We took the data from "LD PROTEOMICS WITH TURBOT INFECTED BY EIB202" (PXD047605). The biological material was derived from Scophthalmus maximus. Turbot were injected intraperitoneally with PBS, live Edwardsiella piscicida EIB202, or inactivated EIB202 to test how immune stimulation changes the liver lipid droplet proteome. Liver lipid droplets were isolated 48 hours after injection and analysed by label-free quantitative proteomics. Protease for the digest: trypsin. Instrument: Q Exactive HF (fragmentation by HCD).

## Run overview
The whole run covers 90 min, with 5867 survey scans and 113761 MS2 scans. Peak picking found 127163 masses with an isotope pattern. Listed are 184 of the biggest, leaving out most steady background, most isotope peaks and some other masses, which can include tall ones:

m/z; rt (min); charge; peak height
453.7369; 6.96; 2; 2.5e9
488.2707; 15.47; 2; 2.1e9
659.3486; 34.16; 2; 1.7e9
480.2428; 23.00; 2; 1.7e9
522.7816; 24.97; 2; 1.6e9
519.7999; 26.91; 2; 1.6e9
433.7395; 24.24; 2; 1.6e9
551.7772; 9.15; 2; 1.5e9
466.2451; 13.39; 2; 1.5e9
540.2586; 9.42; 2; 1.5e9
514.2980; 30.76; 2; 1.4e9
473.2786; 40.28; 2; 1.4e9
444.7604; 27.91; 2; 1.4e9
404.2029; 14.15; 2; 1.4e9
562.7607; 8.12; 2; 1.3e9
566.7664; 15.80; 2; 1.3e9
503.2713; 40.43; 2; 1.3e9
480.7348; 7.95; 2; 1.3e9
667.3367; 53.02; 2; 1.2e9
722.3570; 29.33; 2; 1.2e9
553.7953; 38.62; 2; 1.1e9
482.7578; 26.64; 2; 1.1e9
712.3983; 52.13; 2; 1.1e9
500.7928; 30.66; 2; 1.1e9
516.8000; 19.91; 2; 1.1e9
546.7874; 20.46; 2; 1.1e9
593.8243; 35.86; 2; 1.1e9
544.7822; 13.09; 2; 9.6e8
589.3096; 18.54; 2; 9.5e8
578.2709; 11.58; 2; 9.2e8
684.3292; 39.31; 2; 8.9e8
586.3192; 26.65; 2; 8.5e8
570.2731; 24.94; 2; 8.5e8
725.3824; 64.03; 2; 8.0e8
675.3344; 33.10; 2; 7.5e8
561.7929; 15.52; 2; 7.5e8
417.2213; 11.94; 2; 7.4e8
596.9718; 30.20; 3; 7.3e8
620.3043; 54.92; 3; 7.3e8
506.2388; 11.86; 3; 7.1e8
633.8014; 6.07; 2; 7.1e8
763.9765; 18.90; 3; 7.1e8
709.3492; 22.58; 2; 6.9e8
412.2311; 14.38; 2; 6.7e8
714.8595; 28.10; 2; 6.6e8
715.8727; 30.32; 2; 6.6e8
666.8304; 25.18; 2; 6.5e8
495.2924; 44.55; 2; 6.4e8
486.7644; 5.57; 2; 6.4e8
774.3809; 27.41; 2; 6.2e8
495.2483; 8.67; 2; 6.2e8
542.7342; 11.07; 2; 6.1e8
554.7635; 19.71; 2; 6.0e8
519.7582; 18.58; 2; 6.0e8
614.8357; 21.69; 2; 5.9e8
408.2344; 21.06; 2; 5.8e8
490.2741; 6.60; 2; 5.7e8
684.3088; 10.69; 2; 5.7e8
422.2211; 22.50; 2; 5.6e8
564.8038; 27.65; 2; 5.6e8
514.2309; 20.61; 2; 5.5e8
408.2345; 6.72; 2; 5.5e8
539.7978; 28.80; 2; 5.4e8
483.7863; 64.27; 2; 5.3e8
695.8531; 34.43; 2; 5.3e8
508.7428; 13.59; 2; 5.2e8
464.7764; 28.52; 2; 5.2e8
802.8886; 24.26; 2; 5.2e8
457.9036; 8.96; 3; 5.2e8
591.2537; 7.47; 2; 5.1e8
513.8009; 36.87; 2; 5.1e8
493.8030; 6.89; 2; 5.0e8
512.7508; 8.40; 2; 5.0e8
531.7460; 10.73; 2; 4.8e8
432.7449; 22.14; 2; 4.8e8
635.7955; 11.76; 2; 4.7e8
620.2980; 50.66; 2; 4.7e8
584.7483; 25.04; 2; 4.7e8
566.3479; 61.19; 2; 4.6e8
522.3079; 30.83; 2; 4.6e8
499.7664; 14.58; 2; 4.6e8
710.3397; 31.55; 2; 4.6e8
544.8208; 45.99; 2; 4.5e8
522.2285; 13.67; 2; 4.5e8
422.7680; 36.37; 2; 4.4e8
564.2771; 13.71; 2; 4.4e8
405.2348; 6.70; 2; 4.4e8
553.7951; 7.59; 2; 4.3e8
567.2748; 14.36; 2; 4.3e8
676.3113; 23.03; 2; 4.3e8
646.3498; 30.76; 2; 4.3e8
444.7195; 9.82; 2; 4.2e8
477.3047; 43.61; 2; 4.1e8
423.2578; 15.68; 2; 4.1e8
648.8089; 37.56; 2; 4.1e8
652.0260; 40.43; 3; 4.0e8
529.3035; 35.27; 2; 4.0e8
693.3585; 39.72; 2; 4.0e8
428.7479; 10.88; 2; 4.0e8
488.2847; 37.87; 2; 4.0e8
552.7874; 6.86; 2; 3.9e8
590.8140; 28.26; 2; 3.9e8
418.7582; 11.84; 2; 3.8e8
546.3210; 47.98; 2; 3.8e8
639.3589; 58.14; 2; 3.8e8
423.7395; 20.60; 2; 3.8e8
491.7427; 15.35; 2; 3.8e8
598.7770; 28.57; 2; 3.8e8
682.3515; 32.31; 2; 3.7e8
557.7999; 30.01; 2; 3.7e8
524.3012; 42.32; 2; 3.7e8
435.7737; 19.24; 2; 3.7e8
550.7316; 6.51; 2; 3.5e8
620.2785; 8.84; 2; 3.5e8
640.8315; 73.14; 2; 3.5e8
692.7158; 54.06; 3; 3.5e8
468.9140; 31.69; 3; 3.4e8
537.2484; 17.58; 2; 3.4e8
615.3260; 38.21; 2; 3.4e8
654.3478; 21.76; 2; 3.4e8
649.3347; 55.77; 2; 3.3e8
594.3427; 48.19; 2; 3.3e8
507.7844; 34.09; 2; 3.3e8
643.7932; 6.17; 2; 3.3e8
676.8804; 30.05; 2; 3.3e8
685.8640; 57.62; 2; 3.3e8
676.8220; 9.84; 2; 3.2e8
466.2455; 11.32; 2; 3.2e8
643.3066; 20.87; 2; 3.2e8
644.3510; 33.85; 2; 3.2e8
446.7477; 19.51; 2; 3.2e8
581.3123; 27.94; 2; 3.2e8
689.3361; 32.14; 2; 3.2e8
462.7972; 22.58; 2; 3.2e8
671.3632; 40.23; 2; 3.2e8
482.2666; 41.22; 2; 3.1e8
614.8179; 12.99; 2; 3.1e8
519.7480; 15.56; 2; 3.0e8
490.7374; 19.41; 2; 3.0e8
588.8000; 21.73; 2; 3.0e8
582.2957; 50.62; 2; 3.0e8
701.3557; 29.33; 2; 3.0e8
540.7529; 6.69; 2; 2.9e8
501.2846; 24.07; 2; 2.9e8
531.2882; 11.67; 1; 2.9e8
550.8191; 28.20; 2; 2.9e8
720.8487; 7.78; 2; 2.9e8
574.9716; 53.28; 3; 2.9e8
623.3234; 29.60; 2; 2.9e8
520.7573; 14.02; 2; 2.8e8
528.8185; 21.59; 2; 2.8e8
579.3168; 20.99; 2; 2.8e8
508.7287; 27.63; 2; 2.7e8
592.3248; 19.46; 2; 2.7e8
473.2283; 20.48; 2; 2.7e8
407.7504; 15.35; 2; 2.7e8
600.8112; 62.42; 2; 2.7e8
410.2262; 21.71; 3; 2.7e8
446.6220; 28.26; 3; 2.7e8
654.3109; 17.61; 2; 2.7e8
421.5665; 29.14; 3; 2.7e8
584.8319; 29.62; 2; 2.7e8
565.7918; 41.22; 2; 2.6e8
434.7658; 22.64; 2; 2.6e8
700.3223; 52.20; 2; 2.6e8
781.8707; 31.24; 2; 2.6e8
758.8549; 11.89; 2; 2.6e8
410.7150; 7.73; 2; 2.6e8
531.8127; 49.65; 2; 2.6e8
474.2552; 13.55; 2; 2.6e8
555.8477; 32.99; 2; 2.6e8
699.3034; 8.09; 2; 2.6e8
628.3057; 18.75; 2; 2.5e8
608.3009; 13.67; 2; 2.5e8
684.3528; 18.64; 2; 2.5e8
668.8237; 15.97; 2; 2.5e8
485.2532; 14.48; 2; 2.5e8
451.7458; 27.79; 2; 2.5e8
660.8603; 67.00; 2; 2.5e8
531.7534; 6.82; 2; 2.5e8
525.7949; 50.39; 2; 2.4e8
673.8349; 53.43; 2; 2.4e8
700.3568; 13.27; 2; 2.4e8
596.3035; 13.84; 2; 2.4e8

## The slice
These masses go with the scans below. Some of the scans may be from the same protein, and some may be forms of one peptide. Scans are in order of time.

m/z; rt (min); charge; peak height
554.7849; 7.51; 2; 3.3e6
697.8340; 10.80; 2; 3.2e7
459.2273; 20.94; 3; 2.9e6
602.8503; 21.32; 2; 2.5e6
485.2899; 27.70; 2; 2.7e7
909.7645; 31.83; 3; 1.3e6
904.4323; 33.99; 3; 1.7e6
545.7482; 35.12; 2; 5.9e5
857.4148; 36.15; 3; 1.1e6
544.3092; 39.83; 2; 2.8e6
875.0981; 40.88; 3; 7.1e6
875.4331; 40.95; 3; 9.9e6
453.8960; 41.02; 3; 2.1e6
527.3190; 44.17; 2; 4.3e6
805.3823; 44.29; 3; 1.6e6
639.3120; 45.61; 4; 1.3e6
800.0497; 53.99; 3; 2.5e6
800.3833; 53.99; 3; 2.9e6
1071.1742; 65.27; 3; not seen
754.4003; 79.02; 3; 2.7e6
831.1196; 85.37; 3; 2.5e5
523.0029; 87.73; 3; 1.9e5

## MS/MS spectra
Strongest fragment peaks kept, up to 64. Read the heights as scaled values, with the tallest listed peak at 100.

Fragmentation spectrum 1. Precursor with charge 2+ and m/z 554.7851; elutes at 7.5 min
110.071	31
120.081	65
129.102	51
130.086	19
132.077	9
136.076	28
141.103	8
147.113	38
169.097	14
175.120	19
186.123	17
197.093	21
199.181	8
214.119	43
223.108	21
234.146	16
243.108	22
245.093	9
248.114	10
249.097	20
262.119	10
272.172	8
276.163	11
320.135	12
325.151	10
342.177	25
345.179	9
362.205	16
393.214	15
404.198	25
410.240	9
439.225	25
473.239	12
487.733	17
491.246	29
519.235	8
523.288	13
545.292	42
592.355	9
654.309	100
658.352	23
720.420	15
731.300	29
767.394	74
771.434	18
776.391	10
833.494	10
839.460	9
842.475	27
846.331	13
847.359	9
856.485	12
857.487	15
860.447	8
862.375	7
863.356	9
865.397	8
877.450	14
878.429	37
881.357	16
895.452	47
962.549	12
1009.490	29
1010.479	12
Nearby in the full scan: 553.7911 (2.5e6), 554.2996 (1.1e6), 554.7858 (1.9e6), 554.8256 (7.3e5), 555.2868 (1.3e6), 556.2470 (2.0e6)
Hits:
* VNQLYEQSK, near certain
Source protein: PH domain-containing protein (fermt2, A0A8D3DLK9)
Ions assigned: y1 (147.113), y2 (234.146), y3 (362.205), y4 (491.246), y5 (654.309), y6 (767.394), y7 (895.452), y8 (1009.490), b2 (214.119), b3 (342.177), y1-18 (129.102), y1-17 (130.086), y3-17 (345.179), y4-18 (473.239), y7-18 (877.450), y7-17 (878.429), y7-18(2+) (439.225), b2-17 (197.093), b3-17 (325.151), a2 (186.123), NQ internal (243.108), imm Y (136.076)

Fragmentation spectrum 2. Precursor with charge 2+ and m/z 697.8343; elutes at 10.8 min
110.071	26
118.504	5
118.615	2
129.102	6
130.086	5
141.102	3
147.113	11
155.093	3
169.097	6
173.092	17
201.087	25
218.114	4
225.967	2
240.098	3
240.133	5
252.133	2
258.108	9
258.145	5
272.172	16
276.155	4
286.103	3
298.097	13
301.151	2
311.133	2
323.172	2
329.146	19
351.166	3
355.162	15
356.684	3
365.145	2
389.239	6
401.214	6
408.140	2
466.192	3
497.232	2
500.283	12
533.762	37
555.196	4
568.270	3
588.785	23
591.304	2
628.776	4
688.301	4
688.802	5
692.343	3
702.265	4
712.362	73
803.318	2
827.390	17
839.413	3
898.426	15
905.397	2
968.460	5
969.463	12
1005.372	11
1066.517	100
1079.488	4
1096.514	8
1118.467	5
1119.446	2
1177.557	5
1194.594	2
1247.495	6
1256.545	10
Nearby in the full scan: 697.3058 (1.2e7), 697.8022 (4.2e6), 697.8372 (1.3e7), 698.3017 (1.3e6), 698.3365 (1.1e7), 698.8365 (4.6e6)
Hits:
* AEQPAADPDVEPR, near certain
Source protein: Monocarboxylate transporter 10 (slc16a2, A0A8D3B7W7)
Ions assigned: y2 (272.172), y3 (401.214), y4 (500.283), y6 (712.362), y6(2+) (356.684), y7 (827.390), y8 (898.426), y9 (969.463), y10 (1066.517), y10(2+) (533.762), b2 (201.087), b3 (329.146), b5 (497.232), b6 (568.270), y11-17 (1177.557), y11-18(2+) (588.785), b3-18 (311.133), a2 (173.092), a3 (301.151), PA-28 internal (141.102), PA internal (169.097), EQ-18 internal (240.098), PAA internal (240.133), EQ internal (258.108), EQP internal (355.162)

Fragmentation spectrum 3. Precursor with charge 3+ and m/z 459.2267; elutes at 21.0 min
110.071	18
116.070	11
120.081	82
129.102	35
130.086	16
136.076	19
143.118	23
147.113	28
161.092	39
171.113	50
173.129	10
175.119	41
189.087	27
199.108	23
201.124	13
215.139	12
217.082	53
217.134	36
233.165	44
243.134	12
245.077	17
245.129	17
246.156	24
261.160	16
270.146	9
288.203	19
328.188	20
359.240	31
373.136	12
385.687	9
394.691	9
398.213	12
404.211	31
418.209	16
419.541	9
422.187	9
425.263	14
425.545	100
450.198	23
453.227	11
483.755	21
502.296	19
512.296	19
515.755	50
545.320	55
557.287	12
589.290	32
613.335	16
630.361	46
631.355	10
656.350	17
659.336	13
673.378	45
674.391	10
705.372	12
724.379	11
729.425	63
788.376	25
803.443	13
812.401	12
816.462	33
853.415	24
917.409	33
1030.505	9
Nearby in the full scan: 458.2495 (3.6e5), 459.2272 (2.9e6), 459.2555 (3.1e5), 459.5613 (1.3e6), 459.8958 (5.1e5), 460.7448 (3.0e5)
Hits:
* TPFLEEM[Oxidation]SHIR, near certain
Source protein: 5'-nucleotidase domain-containing protein 2-like (nt5dc2, A0A8D3AMU7)
Ions assigned: y1 (175.119), y2 (288.203), y3 (425.263), y4 (512.296), y5 (659.336), y6 (788.376), y6(2+) (394.691), y7 (917.409), y8 (1030.505), y8(2+) (515.755), y9(2+) (589.290), y10(3+) (425.545), b2 (199.108), y6-64 (724.379), y6-18(2+) (385.687), y7-64 (853.415), y8-64(2+) (483.755), y9-64(2+) (557.287), a2 (171.113), precursor-18(3+) (453.227), imm H (110.071), imm F (120.081)

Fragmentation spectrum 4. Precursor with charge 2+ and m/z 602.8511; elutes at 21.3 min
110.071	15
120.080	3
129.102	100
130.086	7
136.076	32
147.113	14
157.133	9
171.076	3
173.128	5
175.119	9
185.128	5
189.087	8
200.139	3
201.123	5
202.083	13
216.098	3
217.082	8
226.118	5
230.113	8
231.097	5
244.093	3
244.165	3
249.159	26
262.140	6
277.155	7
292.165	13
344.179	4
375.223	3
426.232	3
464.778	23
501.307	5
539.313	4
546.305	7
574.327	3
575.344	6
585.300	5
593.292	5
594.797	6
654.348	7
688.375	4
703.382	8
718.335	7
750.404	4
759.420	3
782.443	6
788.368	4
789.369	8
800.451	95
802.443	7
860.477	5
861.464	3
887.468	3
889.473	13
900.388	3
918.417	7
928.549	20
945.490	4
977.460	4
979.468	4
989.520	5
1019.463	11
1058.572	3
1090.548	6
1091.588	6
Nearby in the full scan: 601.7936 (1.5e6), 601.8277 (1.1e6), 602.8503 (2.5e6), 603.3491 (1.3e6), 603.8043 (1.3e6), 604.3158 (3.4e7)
Hits:
* LYKPQSLLDK, near certain
Source protein: PH domain-containing protein (fermt2, A0A8D3DLK9)
Ions assigned: y1 (147.113), y2 (262.140), y3 (375.223), y5 (575.344), y7 (800.451), y8 (928.549), y8(2+) (464.778), y9(2+) (546.305), b2 (277.155), b9 (1058.572), y1-18 (129.102), y1-17 (130.086), y7-18 (782.443), a2 (249.159), SL-28 internal (173.128), SL internal (201.123), QS internal (216.098), PQ internal (226.118), YK internal (292.165), PQSL internal (426.232), PQSLLD internal (654.348), imm Y (136.076)

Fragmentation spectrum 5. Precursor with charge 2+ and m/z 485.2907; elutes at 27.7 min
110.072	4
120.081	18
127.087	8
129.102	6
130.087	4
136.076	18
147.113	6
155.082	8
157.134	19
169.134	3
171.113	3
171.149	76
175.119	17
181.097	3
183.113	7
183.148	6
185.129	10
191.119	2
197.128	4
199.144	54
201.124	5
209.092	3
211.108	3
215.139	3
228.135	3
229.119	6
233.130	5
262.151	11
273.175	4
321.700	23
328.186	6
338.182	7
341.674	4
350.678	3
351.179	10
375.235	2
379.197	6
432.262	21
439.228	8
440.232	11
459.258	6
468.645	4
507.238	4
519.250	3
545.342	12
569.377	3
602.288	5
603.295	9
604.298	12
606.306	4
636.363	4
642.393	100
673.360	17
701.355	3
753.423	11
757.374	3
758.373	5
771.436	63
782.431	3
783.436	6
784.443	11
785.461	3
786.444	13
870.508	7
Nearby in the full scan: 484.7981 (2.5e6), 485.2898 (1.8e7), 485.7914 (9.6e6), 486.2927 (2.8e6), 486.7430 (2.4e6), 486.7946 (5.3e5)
Hits:
* VVEPLGLSR, near certain
Source protein: Monocarboxylate transporter 10 (slc16a2, A0A8D3B7W7)
Ions assigned: y1 (175.119), y2 (262.151), y3 (375.235), y5 (545.342), y5(2+) (273.175), y6 (642.393), y6(2+) (321.700), y7 (771.436), y8 (870.508), b2 (199.144), b3 (328.186), y7-18 (753.423), a2 (171.149), LG internal (171.113), LS-18 internal (183.113), LS internal (201.124), VE-18 internal (211.108), VE internal (229.119)

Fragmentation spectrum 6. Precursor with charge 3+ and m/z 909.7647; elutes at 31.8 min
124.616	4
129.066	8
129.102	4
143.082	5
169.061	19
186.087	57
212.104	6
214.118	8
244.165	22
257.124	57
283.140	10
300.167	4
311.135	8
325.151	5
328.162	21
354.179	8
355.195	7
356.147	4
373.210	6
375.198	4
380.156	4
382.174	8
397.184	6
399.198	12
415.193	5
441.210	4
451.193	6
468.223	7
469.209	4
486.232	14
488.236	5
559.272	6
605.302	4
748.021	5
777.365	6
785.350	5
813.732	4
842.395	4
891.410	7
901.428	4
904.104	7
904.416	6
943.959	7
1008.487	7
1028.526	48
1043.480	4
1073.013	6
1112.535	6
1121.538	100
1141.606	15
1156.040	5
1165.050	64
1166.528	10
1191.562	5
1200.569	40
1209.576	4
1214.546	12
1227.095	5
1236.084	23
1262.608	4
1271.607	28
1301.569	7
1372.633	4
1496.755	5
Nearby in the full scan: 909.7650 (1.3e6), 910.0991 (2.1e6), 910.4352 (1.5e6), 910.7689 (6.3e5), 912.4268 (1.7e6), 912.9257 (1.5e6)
Hits:
* GQAAASPEETSTTSHMLPSATLADEPK, very likely
Ions assigned: y2 (244.165), y3 (373.210), y4 (488.236), y5 (559.272), y10 (1028.526), y11 (1141.606), y14 (1496.755), y18(2+) (943.959), y19(2+) (1008.487), y20(2+) (1073.013), y21(2+) (1121.538), y22(2+) (1165.050), y23(2+) (1200.569), y24(2+) (1236.084), y25(2+) (1271.607), b2 (186.087), b3 (257.124), b4 (328.162), b5 (399.198), b6 (486.232), y1-18 (129.102), y3-18 (355.195), y21-18(2+) (1112.535), y22-18(2+) (1156.040), y23-18(2+) (1191.562), y25-18(2+) (1262.608), b2-17 (169.061), b4-17 (311.135), b5-17 (382.174), b6-18 (468.223), b6-17 (469.209), a4 (300.167), AA internal (143.082), AAA internal (214.118), PEE internal (356.147)

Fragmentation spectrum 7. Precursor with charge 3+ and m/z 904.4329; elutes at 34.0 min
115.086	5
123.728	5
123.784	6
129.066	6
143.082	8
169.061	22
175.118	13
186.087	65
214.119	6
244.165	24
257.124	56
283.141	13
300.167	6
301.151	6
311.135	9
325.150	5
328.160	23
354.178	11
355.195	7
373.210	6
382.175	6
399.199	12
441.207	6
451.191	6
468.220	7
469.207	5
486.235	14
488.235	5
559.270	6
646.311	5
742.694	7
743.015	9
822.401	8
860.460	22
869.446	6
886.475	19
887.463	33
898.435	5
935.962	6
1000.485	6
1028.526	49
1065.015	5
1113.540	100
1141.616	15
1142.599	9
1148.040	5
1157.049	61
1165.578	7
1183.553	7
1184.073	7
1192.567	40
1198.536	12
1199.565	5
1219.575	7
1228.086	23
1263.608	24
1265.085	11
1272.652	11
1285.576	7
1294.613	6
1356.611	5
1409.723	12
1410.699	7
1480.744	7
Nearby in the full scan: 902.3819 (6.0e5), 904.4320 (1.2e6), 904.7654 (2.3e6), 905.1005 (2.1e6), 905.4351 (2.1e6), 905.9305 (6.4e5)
Hits:
* GQAAASPEETSTTAHMLPSATLADEPK, near certain
Source protein: Monocarboxylate transporter 10 (slc16a2, A0A8D3B7W7)
Ions assigned: y2 (244.165), y3 (373.210), y4 (488.235), y5 (559.270), y10 (1028.526), y11 (1141.616), y12 (1272.652), y13 (1409.723), y14 (1480.744), y18(2+) (935.962), y19(2+) (1000.485), y20(2+) (1065.015), y21(2+) (1113.540), y22(2+) (1157.049), y23(2+) (1192.567), y24(2+) (1228.086), y25(2+) (1263.608), b2 (186.087), b3 (257.124), b4 (328.160), b5 (399.199), b6 (486.235), y3-18 (355.195), y22-18(2+) (1148.040), y23-18(2+) (1183.553), y24-17(2+) (1219.575), b2-17 (169.061), b4-17 (311.135), b5-17 (382.175), b6-18 (468.220), b6-17 (469.207), a4 (300.167), precursor-18(3+) (898.435), AA-28 internal (115.086), AA internal (143.082), AAA internal (214.119), AAAS internal (301.151)

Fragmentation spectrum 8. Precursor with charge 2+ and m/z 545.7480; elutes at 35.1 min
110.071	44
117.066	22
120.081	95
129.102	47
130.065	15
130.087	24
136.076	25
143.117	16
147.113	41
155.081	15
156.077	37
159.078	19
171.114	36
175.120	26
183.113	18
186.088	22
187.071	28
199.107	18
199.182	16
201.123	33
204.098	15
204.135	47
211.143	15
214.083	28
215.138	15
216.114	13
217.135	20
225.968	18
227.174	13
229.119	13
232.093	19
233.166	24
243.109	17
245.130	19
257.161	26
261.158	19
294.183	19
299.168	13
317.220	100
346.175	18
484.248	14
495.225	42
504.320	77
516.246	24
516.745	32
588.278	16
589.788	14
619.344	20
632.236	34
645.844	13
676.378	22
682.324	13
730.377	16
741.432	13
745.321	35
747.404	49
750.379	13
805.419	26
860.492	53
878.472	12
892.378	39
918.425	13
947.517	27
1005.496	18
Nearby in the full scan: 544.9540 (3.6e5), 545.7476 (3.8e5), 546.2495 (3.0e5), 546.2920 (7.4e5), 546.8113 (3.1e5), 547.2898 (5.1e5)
Against scan 3, this peptide measures about 285.18 Da lighter. Shared peaks include scan 3's b2. Shifted by that mass: scan 3's y7 to 632.236 (y5 here), y8 to 745.321 (y6 here).
Hits:
* TPFLEEMSH, near certain
Source protein: 5'-nucleotidase domain-containing protein 2-like (nt5dc2, A0A8D3AMU7)
Ions assigned: y1 (156.077), y2 (243.109), y5 (632.236), y6 (745.321), y7 (892.378), y8(2+) (495.225), b2 (199.107), b3 (346.175), a2 (171.114), imm H (110.071), imm F (120.081)

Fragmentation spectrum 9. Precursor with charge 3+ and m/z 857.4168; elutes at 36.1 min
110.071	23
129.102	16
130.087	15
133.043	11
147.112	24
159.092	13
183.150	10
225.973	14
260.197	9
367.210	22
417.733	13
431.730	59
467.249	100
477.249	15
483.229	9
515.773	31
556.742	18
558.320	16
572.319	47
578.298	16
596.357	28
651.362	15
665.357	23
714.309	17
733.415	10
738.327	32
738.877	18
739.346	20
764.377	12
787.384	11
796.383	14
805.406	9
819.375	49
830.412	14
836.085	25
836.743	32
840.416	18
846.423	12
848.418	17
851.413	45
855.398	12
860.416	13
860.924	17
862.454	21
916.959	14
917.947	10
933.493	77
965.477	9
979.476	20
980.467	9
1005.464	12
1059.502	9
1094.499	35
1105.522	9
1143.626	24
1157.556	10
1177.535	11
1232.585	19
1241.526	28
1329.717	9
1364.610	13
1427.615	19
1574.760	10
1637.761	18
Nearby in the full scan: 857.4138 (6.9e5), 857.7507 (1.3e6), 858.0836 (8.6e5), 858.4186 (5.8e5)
Hits:
* RTPLQHEAPLWM[Oxidation]DQLC[Carbamidomethyl]TGC[Carbamidomethyl]IK, near certain
Source protein: 5'-nucleotidase domain-containing protein 2-like (nt5dc2, A0A8D3AMU7)
Ions assigned: y1 (147.112), y2 (260.197), y4 (477.249), y5 (578.298), y6 (738.327), y7 (851.413), y8 (979.476), y9 (1094.499), y10 (1241.526), y11 (1427.615), y11(2+) (714.309), y13 (1637.761), y13(2+) (819.375), y18(3+) (739.346), b5 (596.357), b6 (733.415), b6(2+) (367.210), b7 (862.454), b7(2+) (431.730), b8 (933.493), b8(2+) (467.249), b9(2+) (515.773), b10 (1143.626), b10(2+) (572.319), b11 (1329.717), b11(2+) (665.357), b12(2+) (738.877), b13(2+) (796.383), b14(2+) (860.416), b15(2+) (916.959), y1-18 (129.102), y1-17 (130.087), y10-64 (1177.535), b13-17 (1574.760), b13-18(2+) (787.384), precursor-64(3+) (836.085), imm H (110.071), imm C(cam) (133.043), imm W (159.092), b14(2+) M+1 (860.924)

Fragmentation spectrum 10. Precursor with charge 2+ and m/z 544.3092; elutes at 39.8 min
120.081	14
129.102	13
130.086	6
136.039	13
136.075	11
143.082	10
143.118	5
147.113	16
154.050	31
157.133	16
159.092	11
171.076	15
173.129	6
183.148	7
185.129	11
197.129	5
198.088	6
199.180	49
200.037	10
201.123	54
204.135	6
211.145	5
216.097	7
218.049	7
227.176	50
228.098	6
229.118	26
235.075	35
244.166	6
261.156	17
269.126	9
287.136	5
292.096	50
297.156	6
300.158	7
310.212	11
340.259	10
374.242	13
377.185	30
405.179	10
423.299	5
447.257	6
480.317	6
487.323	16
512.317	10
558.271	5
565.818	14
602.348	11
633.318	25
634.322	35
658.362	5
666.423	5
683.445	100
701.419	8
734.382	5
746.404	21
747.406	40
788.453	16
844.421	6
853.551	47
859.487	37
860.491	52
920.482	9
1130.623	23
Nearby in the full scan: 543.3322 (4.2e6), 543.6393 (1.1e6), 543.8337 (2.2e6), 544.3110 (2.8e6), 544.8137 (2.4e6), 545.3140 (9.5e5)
Hits:
* SM[Oxidation]GLPVLLNK, very likely
Source protein: Monocarboxylate transporter 10 (slc16a2, A0A8D3B7W7)
Ions assigned: y1 (147.113), y2 (261.156), y3 (374.242), y4 (487.323), y6 (683.445), y8 (853.551), b2 (235.075), b3 (292.096), b4 (405.179), y1-18 (129.102), y1-17 (130.086), y6-17 (666.423), b2-64 (171.076), b3-64 (228.098), a4 (377.185), precursor-64(2+) (512.317), LPV internal (310.212), LPVL internal (423.299)

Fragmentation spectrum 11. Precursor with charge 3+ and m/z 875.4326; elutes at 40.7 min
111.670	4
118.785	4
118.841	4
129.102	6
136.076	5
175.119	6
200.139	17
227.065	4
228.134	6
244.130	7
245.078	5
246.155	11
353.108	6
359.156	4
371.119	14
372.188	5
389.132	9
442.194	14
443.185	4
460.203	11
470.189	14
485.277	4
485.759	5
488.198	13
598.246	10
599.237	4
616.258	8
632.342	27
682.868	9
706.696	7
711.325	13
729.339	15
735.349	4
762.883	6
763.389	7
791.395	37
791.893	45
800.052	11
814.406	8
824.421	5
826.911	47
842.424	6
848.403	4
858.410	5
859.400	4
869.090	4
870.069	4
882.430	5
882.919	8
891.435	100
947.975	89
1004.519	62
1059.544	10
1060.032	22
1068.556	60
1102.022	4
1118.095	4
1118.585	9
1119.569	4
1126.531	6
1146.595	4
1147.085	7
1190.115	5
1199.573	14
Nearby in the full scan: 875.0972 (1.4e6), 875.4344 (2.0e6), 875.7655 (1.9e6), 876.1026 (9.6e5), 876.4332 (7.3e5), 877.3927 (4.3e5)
Hits:
* EDSGVQLIEAGC[Carbamidomethyl]TPPVRPPSASEAR via the M+1 peak, near certain
Source protein: Monocarboxylate transporter 10 (slc16a2, A0A8D3B7W7)
Ions assigned: y1 (175.119), y2 (246.155), y8 (814.406), y9(2+) (485.759), y12(2+) (632.342), y13(2+) (682.868), y14(2+) (762.883), y15(2+) (791.395), y16(2+) (826.911), y17(2+) (891.435), y18(2+) (947.975), y19(2+) (1004.519), y20(2+) (1068.556), y21(2+) (1118.095), y22(2+) (1146.595), y23(2+) (1190.115), b2 (245.078), b4 (389.132), b5 (488.198), b6 (616.258), b7 (729.339), b8 (842.424), y17-18(2+) (882.430), y17-17(2+) (882.919), y20-18(2+) (1059.544), y20-17(2+) (1060.032), b2-18 (227.065), b4-18 (371.119), b5-18 (470.189), b6-18 (598.246), b6-17 (599.237), b7-18 (711.325), b8-18 (824.421), a5 (460.203), precursor-18(3+) (869.090), VQ-28 internal (200.139), VQ internal (228.134), SGV internal (244.130), DSGV internal (359.156), SGVQ internal (372.188), y14(2+) M+1 (763.389), y15(2+) M+1 (791.893)

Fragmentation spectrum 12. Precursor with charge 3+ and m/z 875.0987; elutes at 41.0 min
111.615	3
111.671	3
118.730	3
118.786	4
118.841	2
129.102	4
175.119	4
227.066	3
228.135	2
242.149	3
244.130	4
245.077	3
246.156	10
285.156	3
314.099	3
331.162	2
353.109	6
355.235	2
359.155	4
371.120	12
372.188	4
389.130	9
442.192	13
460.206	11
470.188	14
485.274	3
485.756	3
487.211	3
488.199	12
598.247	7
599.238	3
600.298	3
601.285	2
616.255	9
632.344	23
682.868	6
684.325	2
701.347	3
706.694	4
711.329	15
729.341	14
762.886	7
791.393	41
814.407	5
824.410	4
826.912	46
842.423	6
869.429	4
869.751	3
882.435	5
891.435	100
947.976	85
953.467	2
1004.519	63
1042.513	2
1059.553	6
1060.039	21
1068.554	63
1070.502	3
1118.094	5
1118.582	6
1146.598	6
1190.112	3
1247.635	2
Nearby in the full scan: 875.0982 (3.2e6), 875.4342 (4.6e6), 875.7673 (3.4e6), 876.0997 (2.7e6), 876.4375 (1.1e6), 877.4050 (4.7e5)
Hits:
* EDSGVQLIEAGC[Carbamidomethyl]TPPVRPPSASEAR, near certain
Source protein: Monocarboxylate transporter 10 (slc16a2, A0A8D3B7W7)
Ions assigned: y1 (175.119), y2 (246.156), y8 (814.407), y9(2+) (485.756), y12(2+) (632.344), y13(2+) (682.868), y14(2+) (762.886), y15(2+) (791.393), y16(2+) (826.912), y17(2+) (891.435), y18(2+) (947.976), y19(2+) (1004.519), y20(2+) (1068.554), y21(2+) (1118.094), y22(2+) (1146.598), y23(2+) (1190.112), y24(2+) (1247.635), b2 (245.077), b4 (389.130), b5 (488.199), b6 (616.255), b7 (729.341), b8 (842.423), b10 (1042.513), y17-18(2+) (882.435), y20-18(2+) (1059.553), y20-17(2+) (1060.039), b2-18 (227.066), b3-18 (314.099), b4-18 (371.120), b5-18 (470.188), b6-18 (598.247), b6-17 (599.238), b7-18 (711.329), b8-18 (824.410), b9-18 (953.467), a5 (460.206), a7 (701.347), precursor-17(3+) (869.429), VQ internal (228.135), QL internal (242.149), SGV internal (244.130), GVQ internal (285.156), QLI internal (355.235), DSGV internal (359.155), SGVQ internal (372.188)

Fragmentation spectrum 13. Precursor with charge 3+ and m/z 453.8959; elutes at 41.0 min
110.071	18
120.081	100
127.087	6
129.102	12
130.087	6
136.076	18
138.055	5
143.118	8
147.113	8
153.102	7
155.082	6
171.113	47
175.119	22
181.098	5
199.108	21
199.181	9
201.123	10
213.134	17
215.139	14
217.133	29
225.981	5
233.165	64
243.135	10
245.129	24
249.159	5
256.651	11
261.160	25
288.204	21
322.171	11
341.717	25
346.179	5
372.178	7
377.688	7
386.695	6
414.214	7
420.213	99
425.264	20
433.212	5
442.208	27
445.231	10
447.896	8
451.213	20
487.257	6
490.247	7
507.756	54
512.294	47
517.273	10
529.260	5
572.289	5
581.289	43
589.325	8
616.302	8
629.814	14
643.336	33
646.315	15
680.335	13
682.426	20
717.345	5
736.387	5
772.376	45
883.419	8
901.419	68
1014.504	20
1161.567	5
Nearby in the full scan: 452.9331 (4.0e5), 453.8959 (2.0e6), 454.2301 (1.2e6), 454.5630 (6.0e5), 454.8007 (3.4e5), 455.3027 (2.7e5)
Against scan 3, the neutral mass is about 15.99 Da lighter. Recurring here: that scan's b2, y1, y2, y3 and y4. Moved by the same mass, divided by the ion's charge: that scan's y5 to 643.336, y6 to 772.376, y6(2+) to 386.695, y7 to 901.419, y8 to 1014.504.
Hits:
* TPFLEEMSHIR, near certain
Source protein: 5'-nucleotidase domain-containing protein 2-like (nt5dc2, A0A8D3AMU7)
Ions assigned: y1 (175.119), y2 (288.204), y3 (425.264), y3(2+) (213.134), y4 (512.294), y4(2+) (256.651), y5 (643.336), y5(2+) (322.171), y6 (772.376), y6(2+) (386.695), y7 (901.419), y7(2+) (451.213), y8 (1014.504), y8(2+) (507.756), y9 (1161.567), y9(2+) (581.289), y10(2+) (629.814), y10(3+) (420.213), b2 (199.108), b3 (346.179), b6 (717.345), y6-18(2+) (377.688), y7-18(2+) (442.208), y9-18(2+) (572.289), b2-18 (181.098), a2 (171.113), precursor-18(3+) (447.896), LE-28 internal (215.139), PF-28 internal (217.133), FL-28 internal (233.165), LE internal (243.135), PF internal (245.129), FL internal (261.160), LEE internal (372.178), PFLE internal (487.257), PFLEE internal (616.302), imm H (110.071), imm F (120.081)

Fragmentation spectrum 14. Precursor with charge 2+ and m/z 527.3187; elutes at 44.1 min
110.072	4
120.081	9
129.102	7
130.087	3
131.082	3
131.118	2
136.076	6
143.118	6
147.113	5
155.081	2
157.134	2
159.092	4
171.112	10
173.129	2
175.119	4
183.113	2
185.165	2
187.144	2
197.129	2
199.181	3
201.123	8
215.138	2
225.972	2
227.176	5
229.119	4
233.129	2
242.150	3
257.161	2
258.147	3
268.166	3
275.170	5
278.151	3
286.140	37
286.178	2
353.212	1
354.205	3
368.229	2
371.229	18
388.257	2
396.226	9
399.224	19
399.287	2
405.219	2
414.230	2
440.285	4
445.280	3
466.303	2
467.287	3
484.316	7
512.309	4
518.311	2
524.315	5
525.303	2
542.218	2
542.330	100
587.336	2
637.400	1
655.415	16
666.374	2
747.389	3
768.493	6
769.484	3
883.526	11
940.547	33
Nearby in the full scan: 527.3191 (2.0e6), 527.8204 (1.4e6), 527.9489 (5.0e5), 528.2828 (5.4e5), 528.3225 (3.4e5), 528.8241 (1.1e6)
Hits:
* IGDLIPGLQK, near certain
Source protein: Monocarboxylate transporter 10 (slc16a2, A0A8D3B7W7)
Ions assigned: y1 (147.113), y2 (275.170), y3 (388.257), y4 (445.280), y5 (542.330), y6 (655.415), y7 (768.493), y8 (883.526), y9 (940.547), b2 (171.112), b3 (286.140), b4 (399.224), b5 (512.309), b7 (666.374), y1-18 (129.102), y1-17 (130.087), y2-18 (257.161), y3-17 (371.229), y5-17 (525.303), a2 (143.118), a3 (258.147), a5 (484.316), precursor-18(2+) (518.311), PG internal (155.081), LI-28 internal (199.181), DL-28 internal (201.123), LI internal (227.176), DL internal (229.119), LQ internal (242.150), IPG internal (268.166), PGLQ internal (396.226)

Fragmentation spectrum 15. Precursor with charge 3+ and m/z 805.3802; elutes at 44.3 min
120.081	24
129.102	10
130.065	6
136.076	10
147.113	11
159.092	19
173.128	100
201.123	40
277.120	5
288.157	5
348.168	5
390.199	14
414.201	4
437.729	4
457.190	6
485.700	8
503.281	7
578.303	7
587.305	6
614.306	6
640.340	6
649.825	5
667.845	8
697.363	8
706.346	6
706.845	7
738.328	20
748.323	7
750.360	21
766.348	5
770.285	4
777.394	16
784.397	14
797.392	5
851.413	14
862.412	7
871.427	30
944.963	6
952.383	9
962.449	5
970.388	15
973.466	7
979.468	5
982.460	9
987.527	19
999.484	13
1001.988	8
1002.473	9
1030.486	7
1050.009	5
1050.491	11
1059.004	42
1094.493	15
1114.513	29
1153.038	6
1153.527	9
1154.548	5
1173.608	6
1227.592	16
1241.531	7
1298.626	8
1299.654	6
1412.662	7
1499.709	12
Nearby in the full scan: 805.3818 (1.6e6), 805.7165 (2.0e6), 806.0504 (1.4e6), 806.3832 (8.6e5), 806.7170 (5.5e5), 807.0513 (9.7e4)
Against scan 9, this peptide measures about 156.11 Da lighter. Shared peaks include that scan's y1, y5, y6, y7, y8, y9 and y10. Moved by the same mass, divided by the ion's charge: that scan's b7 to 706.346 (b6 here), b8 to 777.394 (b7 here), b9(2+) to 437.729 (b8(2+) here), b10 to 987.527 (b9 here), b11 to 1173.608 (b10 here).
Hits:
* TPLQHEAPLWM[Oxidation]DQLC[Carbamidomethyl]TGC[Carbamidomethyl]IK, near certain
Source protein: 5'-nucleotidase domain-containing protein 2-like (nt5dc2, A0A8D3AMU7)
Ions assigned: y1 (147.113), y5 (578.303), y6 (738.328), y7 (851.413), y8 (979.468), y9 (1094.493), y10 (1241.531), b6 (706.346), b7 (777.394), b8(2+) (437.729), b9 (987.527), b10 (1173.608), b10(2+) (587.305), y1-18 (129.102), y8-17 (962.449), imm W (159.092)

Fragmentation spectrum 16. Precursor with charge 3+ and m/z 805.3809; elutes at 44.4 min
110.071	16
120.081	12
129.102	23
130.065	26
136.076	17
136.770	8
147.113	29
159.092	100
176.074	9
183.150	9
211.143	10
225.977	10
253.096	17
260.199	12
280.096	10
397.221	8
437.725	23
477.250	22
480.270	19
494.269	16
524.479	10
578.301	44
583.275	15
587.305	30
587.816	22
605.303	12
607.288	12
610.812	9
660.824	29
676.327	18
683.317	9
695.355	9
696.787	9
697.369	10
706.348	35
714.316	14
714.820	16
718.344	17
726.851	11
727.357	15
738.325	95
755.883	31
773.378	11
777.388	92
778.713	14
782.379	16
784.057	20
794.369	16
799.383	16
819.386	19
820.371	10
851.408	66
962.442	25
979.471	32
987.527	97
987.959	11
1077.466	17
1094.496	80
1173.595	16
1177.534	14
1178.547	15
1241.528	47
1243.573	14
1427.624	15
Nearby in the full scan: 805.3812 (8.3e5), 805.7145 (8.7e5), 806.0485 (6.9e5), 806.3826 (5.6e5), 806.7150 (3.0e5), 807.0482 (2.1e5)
Same precursor as scan 15 and at about the same time. Recurring here: that scan's b10(2+), y1, y5, y6, y7, y8, y9 and y10.
Hits:
* TPLQHEAPLWM[Oxidation]DQLC[Carbamidomethyl]TGC[Carbamidomethyl]IK, near certain
Source protein: 5'-nucleotidase domain-containing protein 2-like (nt5dc2, A0A8D3AMU7)
Ions assigned: y1 (147.113), y2 (260.199), y4 (477.250), y5 (578.301), y6 (738.325), y7 (851.408), y8 (979.471), y9 (1094.496), y10 (1241.528), y11 (1427.624), y11(2+) (714.316), y13(2+) (819.386), y16(2+) (987.959), b6 (706.348), b7 (777.388), b8(2+) (437.725), b9 (987.527), b9(2+) (494.269), b10 (1173.595), b10(2+) (587.305), b11(2+) (660.824), b12(2+) (718.344), b13(2+) (782.379), y1-18 (129.102), y8-17 (962.442), y9-17 (1077.466), y10-64 (1177.534), precursor-18(3+) (799.383), PL-28 internal (183.150), PL internal (211.143), PLW internal (397.221), PLQHE internal (605.303), imm H (110.071), imm W (159.092), y11(2+) M+1 (714.820)

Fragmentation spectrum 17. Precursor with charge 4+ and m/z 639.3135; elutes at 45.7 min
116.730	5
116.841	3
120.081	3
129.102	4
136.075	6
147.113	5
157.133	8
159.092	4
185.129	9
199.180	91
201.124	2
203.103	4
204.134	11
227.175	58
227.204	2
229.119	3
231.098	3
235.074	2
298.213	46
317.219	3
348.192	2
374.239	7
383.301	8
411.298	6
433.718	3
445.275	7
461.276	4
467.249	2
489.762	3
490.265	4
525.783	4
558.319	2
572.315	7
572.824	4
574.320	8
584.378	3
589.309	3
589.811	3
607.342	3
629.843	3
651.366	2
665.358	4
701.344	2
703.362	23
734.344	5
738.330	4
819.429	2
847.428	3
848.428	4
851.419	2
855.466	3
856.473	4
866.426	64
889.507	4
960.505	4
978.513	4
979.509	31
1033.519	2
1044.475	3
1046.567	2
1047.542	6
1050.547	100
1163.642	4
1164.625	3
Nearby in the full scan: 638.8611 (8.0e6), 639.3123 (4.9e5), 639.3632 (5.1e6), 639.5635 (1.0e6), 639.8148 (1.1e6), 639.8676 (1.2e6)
Against scan 9, the neutral mass is about 16.00 Da lighter. Recurring here: that scan's b8(2+), b10(2+), b11(2+), y1, y6 and y7.
Hits:
* RTPLQHEAPLWMDQLC[Carbamidomethyl]TGC[Carbamidomethyl]IK, very likely
Source protein: 5'-nucleotidase domain-containing protein 2-like (nt5dc2, A0A8D3AMU7)
Ions assigned: y1 (147.113), y6 (738.330), y7 (851.419), b8(2+) (467.249), b10(2+) (572.315), b11(2+) (665.358), y1-18 (129.102), imm W (159.092)
Likely co-fragmented peptide: LIALYEEAGIGK (2+), giving y2 (204.134), b2 (227.175), b3 (298.213), y3 (317.219), y4 (374.239), b4 (411.298), y5 (445.275), y6 (574.320), y7 (703.362), y8 (866.426), b9 (960.505), y9 (979.509), y10 (1050.547)

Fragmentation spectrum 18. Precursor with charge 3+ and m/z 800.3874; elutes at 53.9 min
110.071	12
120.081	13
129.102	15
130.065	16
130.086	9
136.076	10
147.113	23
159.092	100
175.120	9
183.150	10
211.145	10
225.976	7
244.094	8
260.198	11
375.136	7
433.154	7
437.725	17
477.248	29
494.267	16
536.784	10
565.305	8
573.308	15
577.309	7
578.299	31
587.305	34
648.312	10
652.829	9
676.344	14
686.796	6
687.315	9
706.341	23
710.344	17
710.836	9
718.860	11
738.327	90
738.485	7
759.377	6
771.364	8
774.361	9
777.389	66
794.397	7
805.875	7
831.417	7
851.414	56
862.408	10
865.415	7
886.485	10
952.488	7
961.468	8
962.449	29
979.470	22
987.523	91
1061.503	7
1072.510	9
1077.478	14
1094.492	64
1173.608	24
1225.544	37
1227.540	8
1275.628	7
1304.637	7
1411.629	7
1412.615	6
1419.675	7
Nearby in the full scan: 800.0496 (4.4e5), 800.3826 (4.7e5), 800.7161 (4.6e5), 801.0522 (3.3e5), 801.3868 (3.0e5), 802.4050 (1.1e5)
Hits:
* TPLQHEAPLWMDQLC[Carbamidomethyl]TGC[Carbamidomethyl]IK via the M+1 peak, near certain
Source protein: 5'-nucleotidase domain-containing protein 2-like (nt5dc2, A0A8D3AMU7)
Ions assigned: y1 (147.113), y2 (260.198), y4 (477.248), y5 (578.299), y6 (738.327), y7 (851.414), y8 (979.470), y9 (1094.492), y10 (1225.544), y11 (1411.629), b5 (577.309), b6 (706.341), b7 (777.389), b8(2+) (437.725), b9 (987.523), b9(2+) (494.267), b10 (1173.608), b10(2+) (587.305), b11 (1304.637), b11(2+) (652.829), b12 (1419.675), b12(2+) (710.344), b13(2+) (774.361), y1-18 (129.102), y1-17 (130.086), y8-17 (962.449), y9-17 (1077.478), b7-18 (759.377), PL-28 internal (183.150), PL internal (211.145), DQ internal (244.094), MDQ internal (375.136), WMD internal (433.154), PLQHEA internal (676.344), imm H (110.071), imm W (159.092)

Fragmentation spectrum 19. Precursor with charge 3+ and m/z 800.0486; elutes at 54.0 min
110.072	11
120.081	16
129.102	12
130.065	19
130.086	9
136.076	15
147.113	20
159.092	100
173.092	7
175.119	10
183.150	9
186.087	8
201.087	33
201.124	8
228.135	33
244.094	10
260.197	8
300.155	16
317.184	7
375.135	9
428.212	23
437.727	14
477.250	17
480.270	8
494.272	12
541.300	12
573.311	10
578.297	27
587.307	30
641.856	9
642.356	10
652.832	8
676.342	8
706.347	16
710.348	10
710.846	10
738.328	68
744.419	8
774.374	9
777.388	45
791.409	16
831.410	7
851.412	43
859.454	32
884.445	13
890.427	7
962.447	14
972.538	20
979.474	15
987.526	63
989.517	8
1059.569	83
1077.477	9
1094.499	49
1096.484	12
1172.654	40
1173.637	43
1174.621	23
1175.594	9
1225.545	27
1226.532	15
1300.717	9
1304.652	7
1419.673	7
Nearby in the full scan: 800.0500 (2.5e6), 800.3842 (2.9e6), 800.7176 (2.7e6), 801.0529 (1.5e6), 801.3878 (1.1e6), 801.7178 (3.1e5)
Against scan 15, this peptide measures about 15.99 Da lighter. Shared peaks include scan 15's b9, b10(2+), y1, y5, y6, y7, y8 and y9. Moved by the same mass: that scan's y10 to 1225.545.
Hits:
* TPLQHEAPLWMDQLC[Carbamidomethyl]TGC[Carbamidomethyl]IK, near certain
Source protein: 5'-nucleotidase domain-containing protein 2-like (nt5dc2, A0A8D3AMU7)
Ions assigned: y1 (147.113), y2 (260.197), y4 (477.250), y5 (578.297), y6 (738.328), y7 (851.412), y8 (979.474), y9 (1094.499), y10 (1225.545), b6 (706.347), b7 (777.388), b8(2+) (437.727), b9 (987.526), b9(2+) (494.272), b10(2+) (587.307), b11 (1304.652), b11(2+) (652.832), b12 (1419.673), b12(2+) (710.348), b13(2+) (774.374), y1-18 (129.102), y1-17 (130.086), y8-17 (962.447), y9-17 (1077.477), DQ internal (244.094), MDQ internal (375.135), PLQHEA internal (676.342), imm H (110.072), imm W (159.092), b12(2+) M+1 (710.846)
Likely co-fragmented peptide: AEVQISIDANEAIVK (2+), giving b2 (201.087), b3 (300.155), b4 (428.212), b5 (541.300), y8 (859.454), y9 (972.538), y10 (1059.569), y11 (1172.654), y12 (1300.717)

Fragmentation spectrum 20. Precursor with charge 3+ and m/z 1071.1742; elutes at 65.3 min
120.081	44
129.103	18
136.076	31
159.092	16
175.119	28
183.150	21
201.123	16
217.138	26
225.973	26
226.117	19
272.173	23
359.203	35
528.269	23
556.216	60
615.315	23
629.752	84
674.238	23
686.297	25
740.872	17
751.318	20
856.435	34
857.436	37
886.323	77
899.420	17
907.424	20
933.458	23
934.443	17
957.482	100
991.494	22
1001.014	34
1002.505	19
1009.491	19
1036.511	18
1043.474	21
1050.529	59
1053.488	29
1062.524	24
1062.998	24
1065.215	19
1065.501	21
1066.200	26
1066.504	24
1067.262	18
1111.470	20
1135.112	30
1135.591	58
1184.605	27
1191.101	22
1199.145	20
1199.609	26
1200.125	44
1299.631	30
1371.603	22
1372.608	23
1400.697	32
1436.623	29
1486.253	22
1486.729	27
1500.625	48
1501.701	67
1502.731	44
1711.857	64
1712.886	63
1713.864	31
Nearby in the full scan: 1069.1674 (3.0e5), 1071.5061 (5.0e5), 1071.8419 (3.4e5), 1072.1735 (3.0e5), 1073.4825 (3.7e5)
Hits:
* M[Oxidation]QHM[Oxidation]NPDPQFIEPITTDINPEC[Carbamidomethyl]LVSPR, very likely
Source protein: PH domain-containing protein (fermt2, A0A8D3DLK9)
Ions assigned: y1 (175.119), y2 (272.173), y3 (359.203), y8 (957.482), y10 (1184.605), y11 (1299.631), y12 (1400.697), y15 (1711.857), y15(2+) (856.435), b5 (674.238), b7 (886.323), b9(2+) (556.216), b10(2+) (629.752), b11 (1371.603), b11(2+) (686.297), b12 (1500.625), b12-64 (1436.623), precursor-17(3+) (1065.501), PITTD internal (528.269), PQFIE internal (615.315), imm F (120.081), b11 M+1 (1372.608)

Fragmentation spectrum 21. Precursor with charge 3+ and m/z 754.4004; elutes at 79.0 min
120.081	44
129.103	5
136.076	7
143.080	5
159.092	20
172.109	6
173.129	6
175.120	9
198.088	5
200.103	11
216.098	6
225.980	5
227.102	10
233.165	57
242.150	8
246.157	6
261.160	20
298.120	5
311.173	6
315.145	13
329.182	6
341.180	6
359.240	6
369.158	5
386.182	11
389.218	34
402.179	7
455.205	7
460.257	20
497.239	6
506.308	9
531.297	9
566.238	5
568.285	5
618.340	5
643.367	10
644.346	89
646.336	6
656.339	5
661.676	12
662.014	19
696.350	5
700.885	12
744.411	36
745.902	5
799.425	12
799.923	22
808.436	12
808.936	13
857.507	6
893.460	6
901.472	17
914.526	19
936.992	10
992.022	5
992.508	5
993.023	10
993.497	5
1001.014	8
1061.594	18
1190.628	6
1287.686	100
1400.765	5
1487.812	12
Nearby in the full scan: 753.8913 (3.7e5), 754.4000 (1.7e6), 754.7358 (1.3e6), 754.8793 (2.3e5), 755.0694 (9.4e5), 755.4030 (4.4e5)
Hits:
* FIQAWQSLPEFGITHFLAR, near certain
Source protein: PH domain-containing protein (fermt2, A0A8D3DLK9)
Ions assigned: y1 (175.120), y2 (246.157), y3 (359.240), y4 (506.308), y5 (643.367), y6 (744.411), y7 (857.507), y8 (914.526), y9 (1061.594), y9(2+) (531.297), y10 (1190.628), y11 (1287.686), y11(2+) (644.346), y12 (1400.765), y12(2+) (700.885), y13 (1487.812), y14(2+) (808.436), y15(2+) (901.472), y16(2+) (936.992), y17(2+) (1001.014), b2 (261.160), b3 (389.218), b4 (460.257), b5 (646.336), y14-18(2+) (799.425), y14-17(2+) (799.923), y17-18(2+) (992.022), y17-17(2+) (992.508), a2 (233.165), a5 (618.340), QA-28 internal (172.109), QS-18 internal (198.088), QA internal (200.103), QS internal (216.098), PE internal (227.102), IQ internal (242.150), QSL-18 internal (311.173), WQ internal (315.145), QSL internal (329.182), QAW internal (386.182), WQS internal (402.179), imm F (120.081), imm W (159.092), y14(2+) M+1 (808.936)

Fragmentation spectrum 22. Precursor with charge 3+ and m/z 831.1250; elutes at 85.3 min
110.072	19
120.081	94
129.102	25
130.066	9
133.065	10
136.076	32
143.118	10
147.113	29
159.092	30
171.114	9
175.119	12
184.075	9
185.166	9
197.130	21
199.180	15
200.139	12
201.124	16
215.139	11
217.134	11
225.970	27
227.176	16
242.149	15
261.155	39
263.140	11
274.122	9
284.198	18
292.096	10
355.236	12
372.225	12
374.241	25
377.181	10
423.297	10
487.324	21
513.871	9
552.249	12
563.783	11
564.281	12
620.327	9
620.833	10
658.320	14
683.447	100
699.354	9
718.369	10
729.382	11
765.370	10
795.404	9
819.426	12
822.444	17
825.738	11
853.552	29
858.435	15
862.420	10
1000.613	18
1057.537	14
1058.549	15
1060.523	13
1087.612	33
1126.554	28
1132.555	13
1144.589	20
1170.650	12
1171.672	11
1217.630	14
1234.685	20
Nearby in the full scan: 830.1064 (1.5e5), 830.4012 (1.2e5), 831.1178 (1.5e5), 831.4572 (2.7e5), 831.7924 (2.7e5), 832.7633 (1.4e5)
Relative to scan 10, the neutral mass is about 1403.75 Da heavier. The peaks in common include that scan's y1, y2, y3, y4, y6 and y8.
Hits:
* LGLAN[Deamidated]GMVTAGASLFSM[Oxidation]GLPVLLNK, very likely
Source protein: Monocarboxylate transporter 10 (slc16a2, A0A8D3B7W7)
Ions assigned: y1 (147.113), y2 (261.155), y3 (374.241), y4 (487.324), y6 (683.447), y8 (853.552), y10 (1087.612), y11 (1234.685), b2 (171.114), b3 (284.198), b4 (355.236), b7 (658.320), b9 (858.435), b12 (1057.537), b13 (1144.589), y1-18 (129.102), b13-18 (1126.554), a2 (143.118), PV internal (197.130), LL-28 internal (199.180), VT internal (201.124), LL internal (227.176), GLA internal (242.149), SM[Oxidation]G internal (292.096), LPVL internal (423.297), imm F (120.081), b12 M+1 (1058.549)

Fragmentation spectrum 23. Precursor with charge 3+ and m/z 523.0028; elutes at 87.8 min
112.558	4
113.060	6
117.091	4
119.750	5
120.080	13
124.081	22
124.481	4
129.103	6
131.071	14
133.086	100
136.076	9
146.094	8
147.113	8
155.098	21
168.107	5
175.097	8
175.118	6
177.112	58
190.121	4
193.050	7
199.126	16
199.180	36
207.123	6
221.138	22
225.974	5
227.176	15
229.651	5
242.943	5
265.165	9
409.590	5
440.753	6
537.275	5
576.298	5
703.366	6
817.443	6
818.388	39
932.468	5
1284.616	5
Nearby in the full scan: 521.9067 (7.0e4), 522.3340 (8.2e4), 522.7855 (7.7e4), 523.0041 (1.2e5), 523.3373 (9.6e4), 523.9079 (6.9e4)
Hits: unidentified

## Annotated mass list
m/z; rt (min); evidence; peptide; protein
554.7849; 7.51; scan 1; VNQLYEQSK; fermt2
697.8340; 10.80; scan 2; AEQPAADPDVEPR; slc16a2
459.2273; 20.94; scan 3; TPFLEEM[Oxidation]SHIR; nt5dc2
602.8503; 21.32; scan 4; LYKPQSLLDK; fermt2
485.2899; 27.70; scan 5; VVEPLGLSR; slc16a2
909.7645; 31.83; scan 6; GQAAASPEETSTTSHMLPSATLADEPK; -
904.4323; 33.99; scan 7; GQAAASPEETSTTAHMLPSATLADEPK; slc16a2
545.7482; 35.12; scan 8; TPFLEEMSH; nt5dc2
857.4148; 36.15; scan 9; RTPLQHEAPLWM[Oxidation]DQLC[Carbamidomethyl]TGC[Carbamidomethyl]IK; nt5dc2
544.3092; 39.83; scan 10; SM[Oxidation]GLPVLLNK; slc16a2
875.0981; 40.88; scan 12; EDSGVQLIEAGC[Carbamidomethyl]TPPVRPPSASEAR; slc16a2
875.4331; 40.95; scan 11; EDSGVQLIEAGC[Carbamidomethyl]TPPVRPPSASEAR via the M+1 peak; slc16a2
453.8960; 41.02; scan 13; TPFLEEMSHIR; nt5dc2
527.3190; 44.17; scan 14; IGDLIPGLQK; slc16a2
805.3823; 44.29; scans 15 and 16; TPLQHEAPLWM[Oxidation]DQLC[Carbamidomethyl]TGC[Carbamidomethyl]IK; nt5dc2
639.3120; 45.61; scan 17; RTPLQHEAPLWMDQLC[Carbamidomethyl]TGC[Carbamidomethyl]IK; nt5dc2
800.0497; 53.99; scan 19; TPLQHEAPLWMDQLC[Carbamidomethyl]TGC[Carbamidomethyl]IK; nt5dc2
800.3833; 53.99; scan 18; TPLQHEAPLWMDQLC[Carbamidomethyl]TGC[Carbamidomethyl]IK via the M+1 peak; nt5dc2
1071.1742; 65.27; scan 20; M[Oxidation]QHM[Oxidation]NPDPQFIEPITTDINPEC[Carbamidomethyl]LVSPR; fermt2
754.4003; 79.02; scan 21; FIQAWQSLPEFGITHFLAR; fermt2
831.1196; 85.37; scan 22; LGLAN[Deamidated]GMVTAGASLFSM[Oxidation]GLPVLLNK; slc16a2
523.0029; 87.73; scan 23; unlabelled; -

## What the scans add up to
- Scans 1, 4, 20 and 21: 4 peptides of PH domain-containing protein (fermt2, A0A8D3DLK9). These scans cover residues 260-269, 315-323, 523-549 and 589-607 of its 711 residues.
- Scans 2, 5, 7, 10, 11, 12, 14 and 22: 7 peptides of Monocarboxylate transporter 10 (slc16a2, A0A8D3B7W7). These scans cover residues 19-31, 52-76, 219-252, 384-393 and 514-540 of its 558 residues.
- Scans 3, 8, 9, 13, 15, 16, 17, 18 and 19: 4 peptides of 5'-nucleotidase domain-containing protein 2-like (nt5dc2, A0A8D3AMU7). These scans cover residues 566-597 of its 597 residues.